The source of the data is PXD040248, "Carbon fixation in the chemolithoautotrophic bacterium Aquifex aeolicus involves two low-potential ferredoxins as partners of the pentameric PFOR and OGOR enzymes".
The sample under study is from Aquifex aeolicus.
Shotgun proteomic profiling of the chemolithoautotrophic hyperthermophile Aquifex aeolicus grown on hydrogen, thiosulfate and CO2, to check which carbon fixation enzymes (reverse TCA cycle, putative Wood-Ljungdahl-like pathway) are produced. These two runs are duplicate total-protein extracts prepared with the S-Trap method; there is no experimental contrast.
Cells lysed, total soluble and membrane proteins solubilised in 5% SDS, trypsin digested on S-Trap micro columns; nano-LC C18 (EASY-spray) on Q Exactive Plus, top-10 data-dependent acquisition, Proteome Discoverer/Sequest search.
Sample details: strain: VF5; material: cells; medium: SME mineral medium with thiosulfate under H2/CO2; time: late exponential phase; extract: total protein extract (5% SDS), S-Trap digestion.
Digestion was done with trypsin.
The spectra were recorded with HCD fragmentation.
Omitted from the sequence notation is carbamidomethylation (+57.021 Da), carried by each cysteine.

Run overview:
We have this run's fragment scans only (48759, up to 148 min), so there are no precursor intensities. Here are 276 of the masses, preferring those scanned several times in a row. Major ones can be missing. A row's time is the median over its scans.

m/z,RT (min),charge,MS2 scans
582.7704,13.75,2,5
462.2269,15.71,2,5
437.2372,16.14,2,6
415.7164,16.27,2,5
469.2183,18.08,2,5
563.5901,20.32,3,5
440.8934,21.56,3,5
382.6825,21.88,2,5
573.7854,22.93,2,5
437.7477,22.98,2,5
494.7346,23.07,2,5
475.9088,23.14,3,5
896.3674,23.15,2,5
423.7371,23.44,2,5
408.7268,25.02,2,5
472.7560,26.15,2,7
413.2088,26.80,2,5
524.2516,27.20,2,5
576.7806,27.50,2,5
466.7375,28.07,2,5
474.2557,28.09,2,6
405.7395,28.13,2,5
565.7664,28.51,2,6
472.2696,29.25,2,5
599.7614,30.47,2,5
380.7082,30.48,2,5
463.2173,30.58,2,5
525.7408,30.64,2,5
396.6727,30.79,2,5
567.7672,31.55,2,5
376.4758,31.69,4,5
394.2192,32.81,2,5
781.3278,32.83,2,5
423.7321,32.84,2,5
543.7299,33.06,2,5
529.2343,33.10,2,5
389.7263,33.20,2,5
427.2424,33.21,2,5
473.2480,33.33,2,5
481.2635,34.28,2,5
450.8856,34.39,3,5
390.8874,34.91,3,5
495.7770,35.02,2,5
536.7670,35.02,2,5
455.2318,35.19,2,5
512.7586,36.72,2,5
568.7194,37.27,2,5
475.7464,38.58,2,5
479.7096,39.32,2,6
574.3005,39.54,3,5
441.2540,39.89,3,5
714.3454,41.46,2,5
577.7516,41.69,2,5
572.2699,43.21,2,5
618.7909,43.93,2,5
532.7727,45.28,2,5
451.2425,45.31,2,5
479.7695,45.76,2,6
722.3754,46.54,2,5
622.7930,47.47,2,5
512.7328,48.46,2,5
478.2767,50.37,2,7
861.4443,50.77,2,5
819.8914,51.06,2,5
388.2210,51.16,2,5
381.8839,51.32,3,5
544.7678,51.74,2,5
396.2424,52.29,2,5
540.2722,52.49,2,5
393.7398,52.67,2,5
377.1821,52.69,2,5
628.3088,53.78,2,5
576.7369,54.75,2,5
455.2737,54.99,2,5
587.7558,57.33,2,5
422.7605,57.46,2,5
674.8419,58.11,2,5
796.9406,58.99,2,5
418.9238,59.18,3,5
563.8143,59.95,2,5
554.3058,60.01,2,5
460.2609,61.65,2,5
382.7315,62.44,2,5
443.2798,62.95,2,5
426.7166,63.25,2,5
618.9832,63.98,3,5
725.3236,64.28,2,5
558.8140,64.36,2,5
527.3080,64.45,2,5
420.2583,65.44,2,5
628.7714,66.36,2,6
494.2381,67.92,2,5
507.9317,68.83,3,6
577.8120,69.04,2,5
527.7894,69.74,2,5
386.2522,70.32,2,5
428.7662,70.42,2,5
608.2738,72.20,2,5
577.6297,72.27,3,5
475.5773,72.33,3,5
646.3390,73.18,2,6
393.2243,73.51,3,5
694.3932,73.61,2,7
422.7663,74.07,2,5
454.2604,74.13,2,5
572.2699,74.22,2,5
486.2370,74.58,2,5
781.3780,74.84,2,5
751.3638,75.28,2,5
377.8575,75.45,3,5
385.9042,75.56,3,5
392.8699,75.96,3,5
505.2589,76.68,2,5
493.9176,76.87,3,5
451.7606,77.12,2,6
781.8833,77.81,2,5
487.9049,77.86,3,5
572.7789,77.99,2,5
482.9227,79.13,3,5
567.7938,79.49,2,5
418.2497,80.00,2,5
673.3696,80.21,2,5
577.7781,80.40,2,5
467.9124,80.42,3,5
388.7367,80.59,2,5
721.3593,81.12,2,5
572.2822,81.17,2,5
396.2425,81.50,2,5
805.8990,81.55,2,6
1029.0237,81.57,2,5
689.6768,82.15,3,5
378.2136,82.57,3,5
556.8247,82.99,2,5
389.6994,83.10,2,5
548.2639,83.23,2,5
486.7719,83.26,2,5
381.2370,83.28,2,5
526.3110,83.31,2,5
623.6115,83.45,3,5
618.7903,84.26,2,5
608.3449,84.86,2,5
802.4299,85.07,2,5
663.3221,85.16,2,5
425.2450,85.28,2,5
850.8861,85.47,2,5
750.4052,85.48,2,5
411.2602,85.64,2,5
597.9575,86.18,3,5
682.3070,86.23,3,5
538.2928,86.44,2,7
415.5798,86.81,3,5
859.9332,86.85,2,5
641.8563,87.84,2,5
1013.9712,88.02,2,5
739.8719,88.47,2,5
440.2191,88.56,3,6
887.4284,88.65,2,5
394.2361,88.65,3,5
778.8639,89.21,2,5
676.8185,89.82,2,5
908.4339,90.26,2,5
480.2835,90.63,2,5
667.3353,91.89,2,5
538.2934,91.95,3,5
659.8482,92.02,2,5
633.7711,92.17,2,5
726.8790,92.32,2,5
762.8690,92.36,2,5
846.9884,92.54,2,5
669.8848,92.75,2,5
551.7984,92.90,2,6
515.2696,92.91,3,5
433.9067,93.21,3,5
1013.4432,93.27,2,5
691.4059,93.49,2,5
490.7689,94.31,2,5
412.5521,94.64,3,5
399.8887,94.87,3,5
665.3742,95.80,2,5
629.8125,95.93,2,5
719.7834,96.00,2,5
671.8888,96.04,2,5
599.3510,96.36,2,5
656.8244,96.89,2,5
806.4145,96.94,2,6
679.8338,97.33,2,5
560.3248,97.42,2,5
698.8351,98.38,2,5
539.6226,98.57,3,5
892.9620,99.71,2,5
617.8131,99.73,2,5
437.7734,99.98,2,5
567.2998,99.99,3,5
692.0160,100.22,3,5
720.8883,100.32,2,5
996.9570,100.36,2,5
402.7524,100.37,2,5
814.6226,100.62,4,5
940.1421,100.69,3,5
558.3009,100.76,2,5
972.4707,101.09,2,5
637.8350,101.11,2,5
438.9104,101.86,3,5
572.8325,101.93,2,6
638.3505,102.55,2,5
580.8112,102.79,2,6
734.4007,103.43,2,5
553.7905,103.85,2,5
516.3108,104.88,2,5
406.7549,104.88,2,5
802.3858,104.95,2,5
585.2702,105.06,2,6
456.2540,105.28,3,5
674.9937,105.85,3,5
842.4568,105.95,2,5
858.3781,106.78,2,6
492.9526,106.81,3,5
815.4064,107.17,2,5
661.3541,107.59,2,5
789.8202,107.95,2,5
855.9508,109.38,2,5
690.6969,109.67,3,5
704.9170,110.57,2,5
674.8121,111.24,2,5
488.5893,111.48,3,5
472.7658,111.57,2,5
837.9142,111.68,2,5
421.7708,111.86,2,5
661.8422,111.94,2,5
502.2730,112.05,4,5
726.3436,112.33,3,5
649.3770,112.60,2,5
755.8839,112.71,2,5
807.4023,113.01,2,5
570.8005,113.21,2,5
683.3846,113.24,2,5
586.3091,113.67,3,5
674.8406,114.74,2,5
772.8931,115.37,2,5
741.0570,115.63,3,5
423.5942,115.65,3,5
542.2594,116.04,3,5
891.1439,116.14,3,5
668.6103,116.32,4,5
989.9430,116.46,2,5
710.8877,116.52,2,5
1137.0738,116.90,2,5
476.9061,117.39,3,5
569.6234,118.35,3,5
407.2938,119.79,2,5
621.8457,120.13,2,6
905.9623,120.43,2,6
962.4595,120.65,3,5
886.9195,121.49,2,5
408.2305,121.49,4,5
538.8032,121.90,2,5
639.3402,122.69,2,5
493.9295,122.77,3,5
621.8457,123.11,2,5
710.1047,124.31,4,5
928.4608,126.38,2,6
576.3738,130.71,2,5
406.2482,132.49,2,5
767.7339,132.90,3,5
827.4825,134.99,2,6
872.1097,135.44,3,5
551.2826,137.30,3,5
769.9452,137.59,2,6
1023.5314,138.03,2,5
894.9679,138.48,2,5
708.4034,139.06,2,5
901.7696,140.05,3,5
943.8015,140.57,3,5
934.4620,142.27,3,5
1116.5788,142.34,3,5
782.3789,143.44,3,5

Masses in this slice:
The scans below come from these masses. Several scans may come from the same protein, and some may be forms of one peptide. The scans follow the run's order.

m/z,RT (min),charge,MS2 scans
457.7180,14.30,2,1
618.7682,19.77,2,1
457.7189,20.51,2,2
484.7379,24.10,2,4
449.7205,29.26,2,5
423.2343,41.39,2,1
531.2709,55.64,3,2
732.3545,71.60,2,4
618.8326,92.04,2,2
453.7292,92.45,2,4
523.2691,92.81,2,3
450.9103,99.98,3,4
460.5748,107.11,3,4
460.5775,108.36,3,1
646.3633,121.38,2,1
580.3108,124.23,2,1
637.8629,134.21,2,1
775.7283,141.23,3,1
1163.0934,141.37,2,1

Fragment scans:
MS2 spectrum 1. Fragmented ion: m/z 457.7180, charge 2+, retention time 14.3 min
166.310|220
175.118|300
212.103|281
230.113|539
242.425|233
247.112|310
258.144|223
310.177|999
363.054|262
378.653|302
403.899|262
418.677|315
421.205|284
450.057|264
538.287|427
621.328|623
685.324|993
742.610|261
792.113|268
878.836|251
Sequence: TQM(ox)VEYK
Reliability: near certain, 99%
Runners-up: none found
Protein: Cytochrome b (petB, O66459)
Ion assignments: [(212.103, "b2-18"), (230.113, "b2"), (247.112, "internal M(ox)V"), (310.177, "y2"), (421.205, "y3-18"), (538.287, "y4"), (621.328, "y5-64"), (685.324, "y5")]

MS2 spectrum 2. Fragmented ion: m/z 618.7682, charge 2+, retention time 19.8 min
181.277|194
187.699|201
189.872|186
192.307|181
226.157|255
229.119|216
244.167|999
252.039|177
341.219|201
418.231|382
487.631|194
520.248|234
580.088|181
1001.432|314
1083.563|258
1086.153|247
Sequence: unassigned

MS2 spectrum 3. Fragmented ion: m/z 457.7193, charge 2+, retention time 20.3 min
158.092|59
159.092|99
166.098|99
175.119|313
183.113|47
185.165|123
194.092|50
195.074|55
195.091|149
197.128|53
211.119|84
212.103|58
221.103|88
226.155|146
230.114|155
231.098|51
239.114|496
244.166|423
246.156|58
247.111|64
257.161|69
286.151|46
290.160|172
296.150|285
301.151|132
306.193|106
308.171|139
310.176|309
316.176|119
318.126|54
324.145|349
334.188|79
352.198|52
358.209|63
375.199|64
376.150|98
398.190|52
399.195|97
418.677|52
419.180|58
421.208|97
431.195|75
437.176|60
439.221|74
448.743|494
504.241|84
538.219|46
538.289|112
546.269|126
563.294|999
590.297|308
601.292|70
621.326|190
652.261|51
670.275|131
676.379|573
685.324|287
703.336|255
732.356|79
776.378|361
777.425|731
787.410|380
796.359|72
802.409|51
Same precursor as scan 1, but 6 min later. Recurring here: scan 1's b2, y2, y4 and y5.
Sequence: TQM(ox)VEYK
Reliability: very likely, 90%
Runners-up: none found
Protein: Cytochrome b (petB, O66459)
Ion assignments: [(212.103, "b2-18"), (230.114, "b2"), (310.176, "y2"), (398.190, "y6-18^2+"), (421.208, "y3-18"), (439.221, "y3"), (538.289, "y4"), (621.326, "y5-64"), (685.324, "y5"), (796.359, "y6-17")]
Probable second peptide in the scan: HTIPYGAR, 2+, precursor 457.75. Ions: y1 175.119, b2 239.114, y2 246.156, b3 352.198, y5 563.294, y6 676.379, y7 777.425

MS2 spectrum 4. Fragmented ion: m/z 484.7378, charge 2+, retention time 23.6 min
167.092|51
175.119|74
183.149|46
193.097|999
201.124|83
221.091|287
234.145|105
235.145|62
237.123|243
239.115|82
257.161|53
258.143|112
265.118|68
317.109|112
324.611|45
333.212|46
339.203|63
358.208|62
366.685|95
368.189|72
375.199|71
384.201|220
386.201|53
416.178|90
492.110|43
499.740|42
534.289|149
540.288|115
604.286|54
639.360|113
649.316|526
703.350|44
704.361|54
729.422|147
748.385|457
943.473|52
Sequence: GYVDSNVSK
Reliability: near certain, 99%
Runners-up: none found
Protein: Guanylate kinase-like domain-containing protein (aq_184, O66571)
Ion assignments: [(193.097, "a2"), (221.091, "b2"), (234.145, "y2"), (317.109, "internal DSN"), (333.212, "y3"), (416.178, "internal VDSN"), (534.289, "y5"), (649.316, "y6"), (748.385, "y7")]

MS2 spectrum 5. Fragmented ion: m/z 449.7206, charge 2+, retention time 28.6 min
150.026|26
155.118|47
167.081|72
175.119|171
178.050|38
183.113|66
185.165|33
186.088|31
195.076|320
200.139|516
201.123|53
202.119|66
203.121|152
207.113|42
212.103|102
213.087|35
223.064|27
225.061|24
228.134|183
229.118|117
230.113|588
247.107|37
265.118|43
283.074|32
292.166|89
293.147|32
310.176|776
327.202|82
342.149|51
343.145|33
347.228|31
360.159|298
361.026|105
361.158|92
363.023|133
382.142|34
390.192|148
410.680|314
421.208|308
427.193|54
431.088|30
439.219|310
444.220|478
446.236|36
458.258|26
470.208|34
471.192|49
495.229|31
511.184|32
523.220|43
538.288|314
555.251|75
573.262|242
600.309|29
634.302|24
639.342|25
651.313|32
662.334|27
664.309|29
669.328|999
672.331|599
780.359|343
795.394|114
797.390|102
Compared with scan 1, this peptide measures about 15.99 Da lighter. Shared peaks include that scan's b2, y2 and y4. Moved by the same mass: scan 1's y5 to 669.328.
Sequence: TQMVEYK
Reliability: near certain, 99%
Runners-up: none found
Protein: Cytochrome b (petB, O66459)
Ion assignments: [(201.123, "internal VE-28"), (202.119, "a2"), (212.103, "b2-18"), (213.087, "b2-17"), (229.118, "internal VE"), (230.113, "b2"), (292.166, "y2-18"), (293.147, "y2-17"), (310.176, "y2"), (342.149, "internal MVE-18"), (343.145, "b3-18"), (360.159, "internal MVE"), (361.158, "b3"), (390.192, "y6-18^2+"), (421.208, "y3-18"), (439.219, "y3"), (523.220, "internal MVEY"), (538.288, "y4"), (651.313, "y5-18"), (669.328, "y5"), (780.359, "y6-17"), (797.390, "y6")]

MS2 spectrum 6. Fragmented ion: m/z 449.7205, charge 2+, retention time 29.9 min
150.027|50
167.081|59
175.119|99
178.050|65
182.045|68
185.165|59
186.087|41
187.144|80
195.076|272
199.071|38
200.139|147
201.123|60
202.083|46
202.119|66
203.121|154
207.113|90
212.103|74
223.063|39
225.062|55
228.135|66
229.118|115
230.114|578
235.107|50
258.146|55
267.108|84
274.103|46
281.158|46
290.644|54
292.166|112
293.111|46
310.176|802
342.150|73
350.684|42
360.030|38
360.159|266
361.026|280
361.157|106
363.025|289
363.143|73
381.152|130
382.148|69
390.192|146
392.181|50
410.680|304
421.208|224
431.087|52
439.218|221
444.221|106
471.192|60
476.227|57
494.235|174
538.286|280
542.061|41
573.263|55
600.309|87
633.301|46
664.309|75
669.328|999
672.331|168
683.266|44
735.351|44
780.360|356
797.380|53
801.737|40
The same precursor as scan 5. The peaks in common include that scan's b2, b3, y2, y3, y4, y5 and y6.
Sequence: TQMVEYK
Reliability: near certain, 99%
Runners-up: none found
Protein: Cytochrome b (petB, O66459)
Ion assignments: [(201.123, "internal VE-28"), (202.119, "a2"), (212.103, "b2-18"), (229.118, "internal VE"), (230.114, "b2"), (292.166, "y2-18"), (293.111, "internal EY"), (310.176, "y2"), (342.150, "internal MVE-18"), (360.159, "internal MVE"), (361.157, "b3"), (390.192, "y6-18^2+"), (392.181, "internal VEY"), (421.208, "y3-18"), (439.218, "y3"), (538.286, "y4"), (669.328, "y5"), (780.360, "y6-17"), (797.380, "y6")]

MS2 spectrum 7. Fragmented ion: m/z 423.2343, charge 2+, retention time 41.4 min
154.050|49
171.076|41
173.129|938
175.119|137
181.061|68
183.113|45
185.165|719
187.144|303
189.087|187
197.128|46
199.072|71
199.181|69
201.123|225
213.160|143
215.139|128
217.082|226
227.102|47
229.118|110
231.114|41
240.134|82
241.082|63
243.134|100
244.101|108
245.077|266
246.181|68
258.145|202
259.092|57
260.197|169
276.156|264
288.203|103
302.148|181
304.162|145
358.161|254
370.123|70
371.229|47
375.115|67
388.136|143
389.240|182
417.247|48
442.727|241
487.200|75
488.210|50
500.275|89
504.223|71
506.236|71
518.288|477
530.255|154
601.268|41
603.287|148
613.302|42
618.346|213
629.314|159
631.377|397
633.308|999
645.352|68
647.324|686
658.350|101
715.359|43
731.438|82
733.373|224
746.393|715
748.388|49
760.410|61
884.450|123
Sequence: VVEEIEK
Reliability: toss-up, 50%
Runners-up: VLDEIEK [long shot, 35%]
Ion assignments for the leading candidate: [(258.145, "y2-18"), (276.156, "y2"), (358.161, "internal VEE"), (371.229, "y3-18"), (389.240, "y3"), (500.275, "y4-18"), (629.314, "y5-18"), (647.324, "y5"), (746.393, "y6")]

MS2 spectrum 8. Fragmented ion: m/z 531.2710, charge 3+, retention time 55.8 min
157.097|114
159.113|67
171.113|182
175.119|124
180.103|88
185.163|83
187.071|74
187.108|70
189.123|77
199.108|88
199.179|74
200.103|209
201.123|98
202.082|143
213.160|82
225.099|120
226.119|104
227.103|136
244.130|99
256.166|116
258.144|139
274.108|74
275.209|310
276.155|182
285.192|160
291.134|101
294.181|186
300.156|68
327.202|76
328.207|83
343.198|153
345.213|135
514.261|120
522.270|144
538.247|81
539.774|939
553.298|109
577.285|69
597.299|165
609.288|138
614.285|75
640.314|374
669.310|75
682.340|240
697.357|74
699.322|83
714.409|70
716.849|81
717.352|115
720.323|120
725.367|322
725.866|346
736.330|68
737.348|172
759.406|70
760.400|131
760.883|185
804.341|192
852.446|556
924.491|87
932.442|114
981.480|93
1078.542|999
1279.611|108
Sequence: AAGISNPEGIEYDKK
Reliability: near certain, 99%
Runners-up: none found
Protein: Cytochrome b (petB, O66459)
Ion assignments: [(171.113, "internal GI"), (187.071, "internal EG"), (187.108, "y3-17^2+"), (199.108, "internal PE-28"), (200.103, "b3"), (201.123, "internal IS"), (202.082, "internal SN"), (227.103, "internal PE"), (244.130, "internal DK"), (258.144, "internal GIS"), (275.209, "y2"), (300.156, "internal EGI"), (514.261, "b6"), (539.774, "y9^2+"), (553.298, "y4"), (640.314, "y11^2+"), (682.340, "y5"), (716.849, "y13-17^2+"), (717.352, "y13-17^2+ M+1"), (725.367, "y13^2+"), (725.866, "y13^2+ M+1"), (760.883, "y14^2+"), (852.446, "y7"), (981.480, "y8"), (1078.542, "y9"), (1279.611, "y11")]

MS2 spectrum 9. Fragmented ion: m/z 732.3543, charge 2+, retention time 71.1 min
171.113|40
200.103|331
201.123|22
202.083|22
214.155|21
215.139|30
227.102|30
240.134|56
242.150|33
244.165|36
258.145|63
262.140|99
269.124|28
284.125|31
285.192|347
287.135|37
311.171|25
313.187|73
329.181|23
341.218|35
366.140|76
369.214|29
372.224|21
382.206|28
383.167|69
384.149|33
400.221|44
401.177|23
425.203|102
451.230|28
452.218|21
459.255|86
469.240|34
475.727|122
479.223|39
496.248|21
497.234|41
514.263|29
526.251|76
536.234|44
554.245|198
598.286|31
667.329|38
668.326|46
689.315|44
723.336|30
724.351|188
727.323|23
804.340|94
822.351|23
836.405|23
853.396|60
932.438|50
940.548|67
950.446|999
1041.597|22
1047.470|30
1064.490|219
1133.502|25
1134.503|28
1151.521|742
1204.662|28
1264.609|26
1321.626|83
Against scan 8, this peptide measures about 128.10 Da lighter. Shared peaks include that scan's b3 and b6. Moved by the same mass: that scan's y4 to 425.203 (y3 here), y5 to 554.245 (y4 here), y7 to 724.351 (y6 here), y8 to 853.396 (y7 here), y9 to 950.446 (y8 here).
Sequence: AAGISNPEGIEYDK
Reliability: near certain, 99%
Runners-up: none found
Protein: Cytochrome b (petB, O66459)
Ion assignments: [(171.113, "internal GI"), (200.103, "b3"), (201.123, "internal IS"), (202.083, "internal SN"), (227.102, "internal PE"), (240.134, "internal GIS-18"), (242.150, "internal AGI"), (258.145, "internal GIS"), (262.140, "y2"), (284.125, "internal PEG"), (285.192, "a4"), (313.187, "b4"), (329.181, "internal AGIS"), (372.224, "a5"), (382.206, "b5-18"), (400.221, "b5"), (425.203, "y3"), (475.727, "y8^2+"), (496.248, "b6-18"), (497.234, "b6-17"), (514.263, "b6"), (526.251, "internal PEGIE"), (536.234, "y4-18"), (554.245, "y4"), (667.329, "y5"), (689.315, "internal PEGIEY"), (724.351, "y6"), (853.396, "y7"), (932.438, "y8-18"), (950.446, "y8"), (1047.470, "y9-17"), (1064.490, "y9"), (1133.502, "y10-18"), (1134.503, "y10-17"), (1151.521, "y10"), (1264.609, "y11"), (1321.626, "y12")]

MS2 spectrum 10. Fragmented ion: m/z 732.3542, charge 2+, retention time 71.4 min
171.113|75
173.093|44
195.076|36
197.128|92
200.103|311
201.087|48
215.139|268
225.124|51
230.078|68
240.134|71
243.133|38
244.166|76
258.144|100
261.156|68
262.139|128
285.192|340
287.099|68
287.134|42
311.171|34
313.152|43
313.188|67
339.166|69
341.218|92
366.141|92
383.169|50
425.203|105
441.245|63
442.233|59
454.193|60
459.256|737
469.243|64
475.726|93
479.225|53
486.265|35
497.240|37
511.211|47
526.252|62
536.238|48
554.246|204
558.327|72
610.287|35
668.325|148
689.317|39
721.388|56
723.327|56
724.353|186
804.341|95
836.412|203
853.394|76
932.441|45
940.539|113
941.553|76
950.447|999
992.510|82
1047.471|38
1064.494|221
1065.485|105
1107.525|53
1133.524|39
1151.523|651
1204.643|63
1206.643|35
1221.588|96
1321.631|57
The same precursor as scan 9 and at about the same time. Recurring here: that scan's y4, y6, y7, y8, y8^2+, y9, y10 and y12.
Sequence: AAGISNPEGIEYDK
Reliability: near certain, 99%
Runners-up: none found
Protein: Cytochrome b (petB, O66459)
Ion assignments: [(171.113, "internal GI"), (200.103, "b3"), (215.139, "internal IE-28"), (225.124, "internal IE-18"), (240.134, "internal GIS-18"), (243.133, "internal IE"), (258.144, "internal GIS"), (262.139, "y2"), (285.192, "a4"), (313.188, "b4"), (425.203, "y3"), (475.726, "y8^2+"), (497.240, "b6-17"), (526.252, "internal PEGIE"), (536.238, "y4-18"), (554.246, "y4"), (689.317, "internal PEGIEY"), (723.327, "b8-17"), (724.353, "y6"), (853.394, "y7"), (932.441, "y8-18"), (950.447, "y8"), (1047.471, "y9-17"), (1064.494, "y9"), (1151.523, "y10"), (1321.631, "y12")]

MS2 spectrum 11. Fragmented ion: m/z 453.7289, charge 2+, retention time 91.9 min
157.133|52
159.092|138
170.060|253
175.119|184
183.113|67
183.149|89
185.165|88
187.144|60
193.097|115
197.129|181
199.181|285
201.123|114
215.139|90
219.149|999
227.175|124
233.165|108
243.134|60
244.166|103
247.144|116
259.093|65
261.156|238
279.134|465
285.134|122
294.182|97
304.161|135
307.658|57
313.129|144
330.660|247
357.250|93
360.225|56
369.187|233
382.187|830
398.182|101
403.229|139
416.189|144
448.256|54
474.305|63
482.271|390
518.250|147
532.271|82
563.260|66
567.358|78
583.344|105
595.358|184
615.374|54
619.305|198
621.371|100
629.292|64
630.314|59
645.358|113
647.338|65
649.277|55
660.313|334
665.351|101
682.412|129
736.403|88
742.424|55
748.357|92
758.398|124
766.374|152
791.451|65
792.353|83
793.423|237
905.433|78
Sequence: FVPFHPY
Reliability: very likely, 90%
Runners-up: none found
Protein: Cytochrome b (petB, O66459)
Ion assignments: [(219.149, "a2"), (247.144, "b2"), (279.134, "y2"), (330.660, "y5^2+"), (382.187, "internal PFH"), (398.182, "y3-18"), (416.189, "y3"), (563.260, "y4"), (660.313, "y5")]

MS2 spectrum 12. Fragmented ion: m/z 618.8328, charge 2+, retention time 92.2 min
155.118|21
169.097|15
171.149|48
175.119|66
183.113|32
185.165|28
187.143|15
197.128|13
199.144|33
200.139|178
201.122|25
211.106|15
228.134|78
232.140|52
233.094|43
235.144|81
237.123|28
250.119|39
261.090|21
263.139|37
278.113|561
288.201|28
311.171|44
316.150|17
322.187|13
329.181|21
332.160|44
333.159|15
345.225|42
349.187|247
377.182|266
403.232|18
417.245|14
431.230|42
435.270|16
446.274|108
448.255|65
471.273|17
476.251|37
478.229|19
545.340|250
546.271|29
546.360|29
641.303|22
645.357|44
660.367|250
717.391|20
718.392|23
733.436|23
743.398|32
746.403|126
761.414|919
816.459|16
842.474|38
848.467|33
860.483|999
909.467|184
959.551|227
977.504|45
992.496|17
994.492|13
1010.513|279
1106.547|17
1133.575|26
Sequence: GGYVVTDVTLGR
Reliability: near certain, 99%
Runners-up: none found
Protein: Cytochrome b (petB, O66459)
Ion assignments: [(171.149, "internal VV-28"), (175.119, "y1"), (183.113, "internal VT-18"), (199.144, "internal VV"), (201.122, "internal VT"), (232.140, "y2"), (235.144, "internal YV-28"), (250.119, "a3"), (263.139, "internal YV"), (278.113, "b3"), (316.150, "internal VTD"), (345.225, "y3"), (349.187, "a4"), (377.182, "b4"), (446.274, "y4"), (448.255, "a5"), (471.273, "y9-18^2+"), (476.251, "b5"), (545.340, "y5"), (660.367, "y6"), (743.398, "y7-18"), (761.414, "y7"), (842.474, "y8-18"), (860.483, "y8"), (959.551, "y9")]

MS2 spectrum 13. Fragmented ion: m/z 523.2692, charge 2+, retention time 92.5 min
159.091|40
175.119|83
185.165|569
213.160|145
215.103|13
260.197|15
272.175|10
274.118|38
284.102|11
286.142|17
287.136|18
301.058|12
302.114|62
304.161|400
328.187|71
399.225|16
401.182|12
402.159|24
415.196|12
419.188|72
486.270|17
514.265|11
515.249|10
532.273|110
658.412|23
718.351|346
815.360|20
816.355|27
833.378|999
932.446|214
Sequence: IVDWIDER
Reliability: near certain, 99%
Runners-up: none found
Protein: Cytochrome b (petB, O66459)
Ion assignments: [(159.091, "imm(W)"), (175.119, "y1"), (185.165, "a2"), (213.160, "b2"), (215.103, "internal VD"), (274.118, "internal DW-28"), (287.136, "y2-17"), (302.114, "internal DW"), (304.161, "y2"), (328.187, "b3"), (401.182, "y3-18"), (402.159, "y3-17"), (415.196, "internal DWI"), (419.188, "y3"), (486.270, "a4"), (514.265, "b4"), (515.249, "y4-17"), (532.273, "y4"), (718.351, "y5"), (816.355, "y6-17"), (833.378, "y6"), (932.446, "y7")]

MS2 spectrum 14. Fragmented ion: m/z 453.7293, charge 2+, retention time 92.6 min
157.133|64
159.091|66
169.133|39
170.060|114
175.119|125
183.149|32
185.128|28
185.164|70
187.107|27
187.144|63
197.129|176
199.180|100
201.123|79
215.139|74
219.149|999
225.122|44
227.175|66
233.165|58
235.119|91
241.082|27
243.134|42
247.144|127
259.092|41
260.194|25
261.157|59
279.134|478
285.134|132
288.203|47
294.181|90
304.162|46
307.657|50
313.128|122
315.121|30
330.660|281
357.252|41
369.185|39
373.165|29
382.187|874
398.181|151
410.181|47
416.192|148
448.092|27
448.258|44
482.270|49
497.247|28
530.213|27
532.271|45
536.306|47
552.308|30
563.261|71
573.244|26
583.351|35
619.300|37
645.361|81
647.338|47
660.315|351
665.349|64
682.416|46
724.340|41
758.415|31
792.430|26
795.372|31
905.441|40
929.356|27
Same precursor as scan 11. Recurring here: scan 11's b2, y2, y3, y4, y5 and y5^2+.
Sequence: FVPFHPY
Reliability: very likely, 90%
Runners-up: none found
Protein: Cytochrome b (petB, O66459)
Ion assignments: [(219.149, "a2"), (247.144, "b2"), (279.134, "y2"), (330.660, "y5^2+"), (382.187, "internal PFH"), (398.181, "y3-18"), (416.192, "y3"), (563.261, "y4"), (660.315, "y5")]

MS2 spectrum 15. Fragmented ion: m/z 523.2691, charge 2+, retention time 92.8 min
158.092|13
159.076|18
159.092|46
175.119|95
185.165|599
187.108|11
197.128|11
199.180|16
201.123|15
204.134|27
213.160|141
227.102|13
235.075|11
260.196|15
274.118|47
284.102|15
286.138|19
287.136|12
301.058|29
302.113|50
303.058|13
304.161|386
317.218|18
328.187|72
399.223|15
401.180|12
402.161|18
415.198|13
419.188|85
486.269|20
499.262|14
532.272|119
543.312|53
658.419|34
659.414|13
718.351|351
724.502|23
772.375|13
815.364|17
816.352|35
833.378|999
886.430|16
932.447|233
The same precursor as scan 13 and at about the same time. Shared peaks include that scan's b3, y1, y2, y3, y4, y5, y6 and y7.
Sequence: IVDWIDER
Reliability: near certain, 99%
Runners-up: none found
Protein: Cytochrome b (petB, O66459)
Ion assignments: [(158.092, "y1-17"), (159.092, "imm(W)"), (175.119, "y1"), (185.165, "a2"), (213.160, "b2"), (274.118, "internal DW-28"), (287.136, "y2-17"), (302.113, "internal DW"), (304.161, "y2"), (328.187, "b3"), (401.180, "y3-18"), (402.161, "y3-17"), (415.198, "internal DWI"), (419.188, "y3"), (532.272, "y4"), (718.351, "y5"), (815.364, "y6-18"), (816.352, "y6-17"), (833.378, "y6"), (932.447, "y7")]

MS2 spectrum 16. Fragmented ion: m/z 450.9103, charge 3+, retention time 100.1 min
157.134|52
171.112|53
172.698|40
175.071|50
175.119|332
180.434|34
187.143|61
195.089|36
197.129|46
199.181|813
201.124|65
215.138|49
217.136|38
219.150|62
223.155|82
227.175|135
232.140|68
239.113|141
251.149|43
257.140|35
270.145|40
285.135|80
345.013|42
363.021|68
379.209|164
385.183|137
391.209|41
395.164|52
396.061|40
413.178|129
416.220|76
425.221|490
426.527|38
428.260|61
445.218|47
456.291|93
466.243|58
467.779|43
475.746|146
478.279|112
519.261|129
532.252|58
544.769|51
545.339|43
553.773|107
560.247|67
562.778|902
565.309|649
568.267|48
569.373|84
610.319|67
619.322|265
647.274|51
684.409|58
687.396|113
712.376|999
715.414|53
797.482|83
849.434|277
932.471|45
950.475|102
Sequence: no reliable match

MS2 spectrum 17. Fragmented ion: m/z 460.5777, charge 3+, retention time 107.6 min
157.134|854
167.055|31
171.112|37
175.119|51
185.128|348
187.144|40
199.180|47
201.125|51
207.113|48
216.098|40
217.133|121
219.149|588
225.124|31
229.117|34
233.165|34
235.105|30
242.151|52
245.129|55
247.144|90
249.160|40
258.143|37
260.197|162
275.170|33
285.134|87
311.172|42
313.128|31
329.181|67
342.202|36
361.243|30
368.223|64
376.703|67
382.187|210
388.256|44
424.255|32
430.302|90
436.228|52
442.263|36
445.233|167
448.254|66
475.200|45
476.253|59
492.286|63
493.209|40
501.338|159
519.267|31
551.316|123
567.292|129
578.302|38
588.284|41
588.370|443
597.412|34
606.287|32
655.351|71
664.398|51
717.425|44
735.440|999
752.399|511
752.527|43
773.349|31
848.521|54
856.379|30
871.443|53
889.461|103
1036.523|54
Against scan 14, the neutral mass is about 473.27 Da heavier. Recurring here: scan 14's b2. Moved by the same mass, divided by the ion's charge: that scan's y2 to 752.399 (y6 here), y3 to 889.461 (y7 here), y4 to 1036.523 (y8 here), y5^2+ to 567.292 (y9^2+ here).
Sequence: FVPFHPYMTLK
Reliability: near certain, 99%
Runners-up: none found
Protein: Cytochrome b (petB, O66459)
Ion assignments: [(219.149, "a2"), (247.144, "b2"), (260.197, "y2"), (361.243, "y3"), (376.703, "y6^2+"), (382.187, "internal PFH"), (436.228, "y7-18^2+"), (445.233, "y7^2+"), (492.286, "y4"), (493.209, "internal PYMT"), (567.292, "y9^2+"), (655.351, "y5"), (752.399, "y6"), (871.443, "y7-18"), (889.461, "y7"), (1036.523, "y8")]

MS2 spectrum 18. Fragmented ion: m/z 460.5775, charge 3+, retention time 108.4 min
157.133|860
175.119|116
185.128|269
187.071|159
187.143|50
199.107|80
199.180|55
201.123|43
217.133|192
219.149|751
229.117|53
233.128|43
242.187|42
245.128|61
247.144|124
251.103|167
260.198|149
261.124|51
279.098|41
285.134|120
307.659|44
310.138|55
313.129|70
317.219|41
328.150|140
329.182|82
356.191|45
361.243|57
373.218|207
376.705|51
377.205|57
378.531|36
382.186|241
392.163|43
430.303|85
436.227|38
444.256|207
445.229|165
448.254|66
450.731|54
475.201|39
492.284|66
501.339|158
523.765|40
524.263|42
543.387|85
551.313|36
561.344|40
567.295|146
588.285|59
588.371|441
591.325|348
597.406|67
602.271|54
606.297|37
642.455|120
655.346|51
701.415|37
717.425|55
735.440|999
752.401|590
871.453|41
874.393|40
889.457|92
Same precursor as scan 17. Shared peaks include scan 17's y3, y4, y5, y6, y6^2+, y7, y7^2+ and y9^2+.
Sequence: FVPFHPYMTLK
Reliability: near certain, 99%
Runners-up: none found
Protein: Cytochrome b (petB, O66459)
Ion assignments: [(219.149, "a2"), (242.187, "y2-18"), (247.144, "b2"), (260.198, "y2"), (361.243, "y3"), (376.705, "y6^2+"), (378.531, "y9^3+"), (382.186, "internal PFH"), (392.163, "internal PYM"), (436.227, "y7-18^2+"), (445.229, "y7^2+"), (492.284, "y4"), (567.295, "y9^2+"), (606.297, "internal PYMTL"), (655.346, "y5"), (752.401, "y6"), (871.453, "y7-18"), (889.457, "y7")]

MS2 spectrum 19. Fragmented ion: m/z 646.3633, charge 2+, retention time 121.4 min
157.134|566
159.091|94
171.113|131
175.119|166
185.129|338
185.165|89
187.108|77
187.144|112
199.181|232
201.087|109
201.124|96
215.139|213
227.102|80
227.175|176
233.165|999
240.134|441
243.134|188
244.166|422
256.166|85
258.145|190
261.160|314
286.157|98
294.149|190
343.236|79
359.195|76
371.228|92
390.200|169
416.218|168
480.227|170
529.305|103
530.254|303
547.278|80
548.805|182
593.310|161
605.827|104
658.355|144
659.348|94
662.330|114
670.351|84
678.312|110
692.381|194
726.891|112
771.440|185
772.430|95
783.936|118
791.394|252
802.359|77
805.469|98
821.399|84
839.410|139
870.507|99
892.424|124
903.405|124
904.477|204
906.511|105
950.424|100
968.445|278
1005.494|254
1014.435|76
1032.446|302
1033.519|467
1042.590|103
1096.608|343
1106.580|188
Sequence: AIAETIVLWM(ox)K selected as M+1
Reliability: very likely, 95%
Runners-up: none found
Protein: Cytochrome b (petB, O66459)
Ion assignments: [(157.134, "a2"), (159.091, "imm(W)"), (185.129, "b2"), (256.166, "b3"), (294.149, "y2"), (480.227, "y3"), (593.310, "y4"), (692.381, "y5"), (805.469, "y6"), (906.511, "y7"), (1042.590, "y9-64")]

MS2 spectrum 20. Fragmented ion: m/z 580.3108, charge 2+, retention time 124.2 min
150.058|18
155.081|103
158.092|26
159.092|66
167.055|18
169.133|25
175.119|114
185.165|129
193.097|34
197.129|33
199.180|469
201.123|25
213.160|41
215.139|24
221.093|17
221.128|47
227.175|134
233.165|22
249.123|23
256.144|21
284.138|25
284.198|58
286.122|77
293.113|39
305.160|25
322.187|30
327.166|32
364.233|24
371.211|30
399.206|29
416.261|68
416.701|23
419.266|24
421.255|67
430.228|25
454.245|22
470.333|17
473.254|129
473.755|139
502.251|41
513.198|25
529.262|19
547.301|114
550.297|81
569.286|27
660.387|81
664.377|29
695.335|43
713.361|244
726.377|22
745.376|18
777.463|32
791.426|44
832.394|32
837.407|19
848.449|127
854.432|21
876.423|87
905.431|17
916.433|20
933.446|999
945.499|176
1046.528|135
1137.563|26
Sequence: LLGYYEVFR
Reliability: near certain, 99%
Runners-up: none found
Protein: Cytochrome b (petB, O66459)
Ion assignments: [(158.092, "y1-17"), (175.119, "y1"), (193.097, "internal GY-28"), (199.180, "a2"), (221.093, "internal GY"), (227.175, "b2"), (284.198, "b3"), (293.113, "internal YE"), (305.160, "y2-17"), (322.187, "y2"), (421.255, "y3"), (513.198, "internal GYYE"), (550.297, "y4"), (713.361, "y5"), (876.423, "y6"), (933.446, "y7"), (1046.528, "y8")]

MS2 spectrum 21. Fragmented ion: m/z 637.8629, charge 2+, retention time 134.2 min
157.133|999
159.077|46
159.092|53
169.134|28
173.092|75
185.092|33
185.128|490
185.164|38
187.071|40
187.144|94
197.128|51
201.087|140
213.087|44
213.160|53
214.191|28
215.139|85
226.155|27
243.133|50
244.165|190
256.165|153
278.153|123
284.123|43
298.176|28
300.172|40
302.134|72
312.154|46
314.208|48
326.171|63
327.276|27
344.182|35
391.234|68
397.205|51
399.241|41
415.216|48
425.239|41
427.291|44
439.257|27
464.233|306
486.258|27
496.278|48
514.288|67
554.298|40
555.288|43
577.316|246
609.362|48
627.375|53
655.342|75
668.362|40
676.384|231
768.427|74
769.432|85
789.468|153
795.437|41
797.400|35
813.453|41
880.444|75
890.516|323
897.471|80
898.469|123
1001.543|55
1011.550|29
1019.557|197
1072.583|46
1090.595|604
Sequence: AIAETIVLWMK
Reliability: near certain, 99%
Runners-up: none found
Protein: Cytochrome b (petB, O66459)
Ion assignments: [(157.133, "a2"), (159.092, "imm(W)"), (173.092, "internal AE-28"), (185.128, "b2"), (185.164, "internal IV-28"), (187.144, "internal TI-28"), (197.128, "internal TI-18"), (201.087, "internal AE"), (213.160, "internal IV"), (215.139, "internal TI"), (256.165, "b3"), (278.153, "y2"), (284.123, "internal AET-18"), (300.172, "internal LW"), (302.134, "internal AET"), (314.208, "internal TIV"), (326.171, "internal ETI-18"), (344.182, "internal ETI"), (399.241, "internal VLW"), (415.216, "internal IAET"), (427.291, "internal TIVL"), (464.233, "y3"), (486.258, "b5"), (577.316, "y4"), (676.384, "y5"), (789.468, "y6"), (890.516, "y7"), (1001.543, "y8-18"), (1019.557, "y8"), (1072.583, "y9-18"), (1090.595, "y9")]
Probable second peptide in the scan: DDKPVLETIEITYFPK, 3+, precursor 636.67. Ions: y2 244.165, y3 391.234, y4 554.298, y5 655.342, b6 668.362, y6 768.427, b7 797.400, y7 897.471

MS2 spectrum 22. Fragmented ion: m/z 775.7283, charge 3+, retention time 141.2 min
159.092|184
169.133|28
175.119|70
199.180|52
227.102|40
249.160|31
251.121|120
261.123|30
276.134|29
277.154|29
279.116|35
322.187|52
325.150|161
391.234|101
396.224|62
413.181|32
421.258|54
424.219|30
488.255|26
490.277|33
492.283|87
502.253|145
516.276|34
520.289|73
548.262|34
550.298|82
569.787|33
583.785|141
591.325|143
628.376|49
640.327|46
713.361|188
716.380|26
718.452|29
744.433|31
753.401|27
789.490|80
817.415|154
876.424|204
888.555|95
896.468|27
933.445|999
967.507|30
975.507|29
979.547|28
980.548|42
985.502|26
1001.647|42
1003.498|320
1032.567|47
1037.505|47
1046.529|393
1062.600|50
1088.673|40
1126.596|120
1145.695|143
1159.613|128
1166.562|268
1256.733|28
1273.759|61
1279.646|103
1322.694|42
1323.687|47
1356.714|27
Against scan 20, the neutral mass is about 1165.56 Da heavier. The peaks in common include that scan's y1, y2, y3, y4, y5, y6, y7 and y8.
Sequence: TPAHIAPEWYLLGYYEVFR
Reliability: near certain, 99%
Runners-up: none found
Protein: Cytochrome b (petB, O66459)
Ion assignments: [(159.092, "imm(W)"), (175.119, "y1"), (227.102, "internal PE"), (249.160, "internal YL-28"), (277.154, "internal YL"), (322.187, "y2"), (413.181, "internal PEW"), (421.258, "y3"), (490.277, "internal PAHIA"), (502.253, "b9^2+"), (520.289, "b5"), (550.298, "y4"), (583.785, "b10^2+"), (591.325, "b6"), (640.327, "b11^2+"), (713.361, "y5"), (716.380, "b13-18^2+"), (817.415, "b8"), (876.424, "y6"), (933.445, "y7"), (975.507, "a9"), (1003.498, "b9"), (1046.529, "y8"), (1159.613, "y9"), (1166.562, "b10"), (1279.646, "b11")]

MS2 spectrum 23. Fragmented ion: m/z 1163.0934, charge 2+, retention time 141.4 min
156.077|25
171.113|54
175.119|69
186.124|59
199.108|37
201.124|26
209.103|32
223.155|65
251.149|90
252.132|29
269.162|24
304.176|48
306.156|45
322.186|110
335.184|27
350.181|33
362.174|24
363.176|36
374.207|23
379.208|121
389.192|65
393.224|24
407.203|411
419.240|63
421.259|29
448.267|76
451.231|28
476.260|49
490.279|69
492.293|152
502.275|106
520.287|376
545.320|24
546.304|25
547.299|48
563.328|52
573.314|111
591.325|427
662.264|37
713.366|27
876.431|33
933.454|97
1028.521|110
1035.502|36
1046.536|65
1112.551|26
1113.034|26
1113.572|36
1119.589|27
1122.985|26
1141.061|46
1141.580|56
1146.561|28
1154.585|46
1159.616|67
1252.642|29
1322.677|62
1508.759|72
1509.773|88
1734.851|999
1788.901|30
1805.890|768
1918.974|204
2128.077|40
The same neutral mass as scan 22, at another charge and at about the same time. Recurring here: that scan's y1, y2, y3, y5, y6, y7, y8 and y9.
Sequence: TPAHIAPEWYLLGYYEVFR
Reliability: near certain, 99%
Runners-up: none found
Protein: Cytochrome b (petB, O66459)
Ion assignments: [(171.113, "a2"), (175.119, "y1"), (199.108, "b2"), (209.103, "internal AH"), (223.155, "internal HI-28"), (251.149, "internal HI"), (252.132, "b3-18"), (304.176, "y2-18"), (306.156, "internal PAH"), (322.186, "y2"), (379.208, "a4"), (389.192, "b4-18"), (393.224, "internal AHIA"), (407.203, "b4"), (419.240, "internal PAHI"), (421.259, "y3"), (490.279, "internal PAHIA"), (492.293, "a5"), (502.275, "b5-18"), (520.287, "b5"), (563.328, "a6"), (573.314, "b6-18"), (591.325, "b6"), (713.366, "y5"), (876.431, "y6"), (933.454, "y7"), (1028.521, "y16^2+"), (1046.536, "y8"), (1154.585, "parent-17^2+"), (1159.616, "y9"), (1322.677, "y10"), (1508.759, "y11"), (1509.773, "y11 M+1"), (1734.851, "y13"), (1805.890, "y14"), (1918.974, "y15")]

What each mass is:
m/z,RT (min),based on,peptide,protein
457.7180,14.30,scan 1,TQM(ox)VEYK,petB
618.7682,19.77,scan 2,unlabelled,-
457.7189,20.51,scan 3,TQM(ox)VEYK,petB
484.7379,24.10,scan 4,GYVDSNVSK,Guanylate kinase-like domain-containing protein (O66571)
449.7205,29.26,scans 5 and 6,TQMVEYK,petB
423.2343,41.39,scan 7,VVEEIEK (uncertain),-
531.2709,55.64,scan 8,AAGISNPEGIEYDKK,petB
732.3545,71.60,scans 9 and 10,AAGISNPEGIEYDK,petB
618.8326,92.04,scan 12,GGYVVTDVTLGR,petB
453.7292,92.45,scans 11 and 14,FVPFHPY,petB
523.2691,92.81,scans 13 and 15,IVDWIDER,petB
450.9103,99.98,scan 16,unlabelled,-
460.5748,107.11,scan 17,FVPFHPYMTLK,petB
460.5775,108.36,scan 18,FVPFHPYMTLK,petB
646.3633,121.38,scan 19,AIAETIVLWM(ox)K selected as M+1,petB
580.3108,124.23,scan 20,LLGYYEVFR,petB
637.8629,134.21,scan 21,AIAETIVLWMK,petB
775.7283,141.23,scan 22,TPAHIAPEWYLLGYYEVFR,petB
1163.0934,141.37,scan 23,TPAHIAPEWYLLGYYEVFR,petB

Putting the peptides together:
- Scans 1, 3, 5, 6, 8, 9, 10, 11, 12, 13, 14, 15, 17, 18, 19, 20, 21, 22 and 23: 10 peptides of Cytochrome b (petB, O66459). These scans cover residues 7-14, 23-29, 174-196, 222-236, 242-252 and 289-307 of its 409 residues.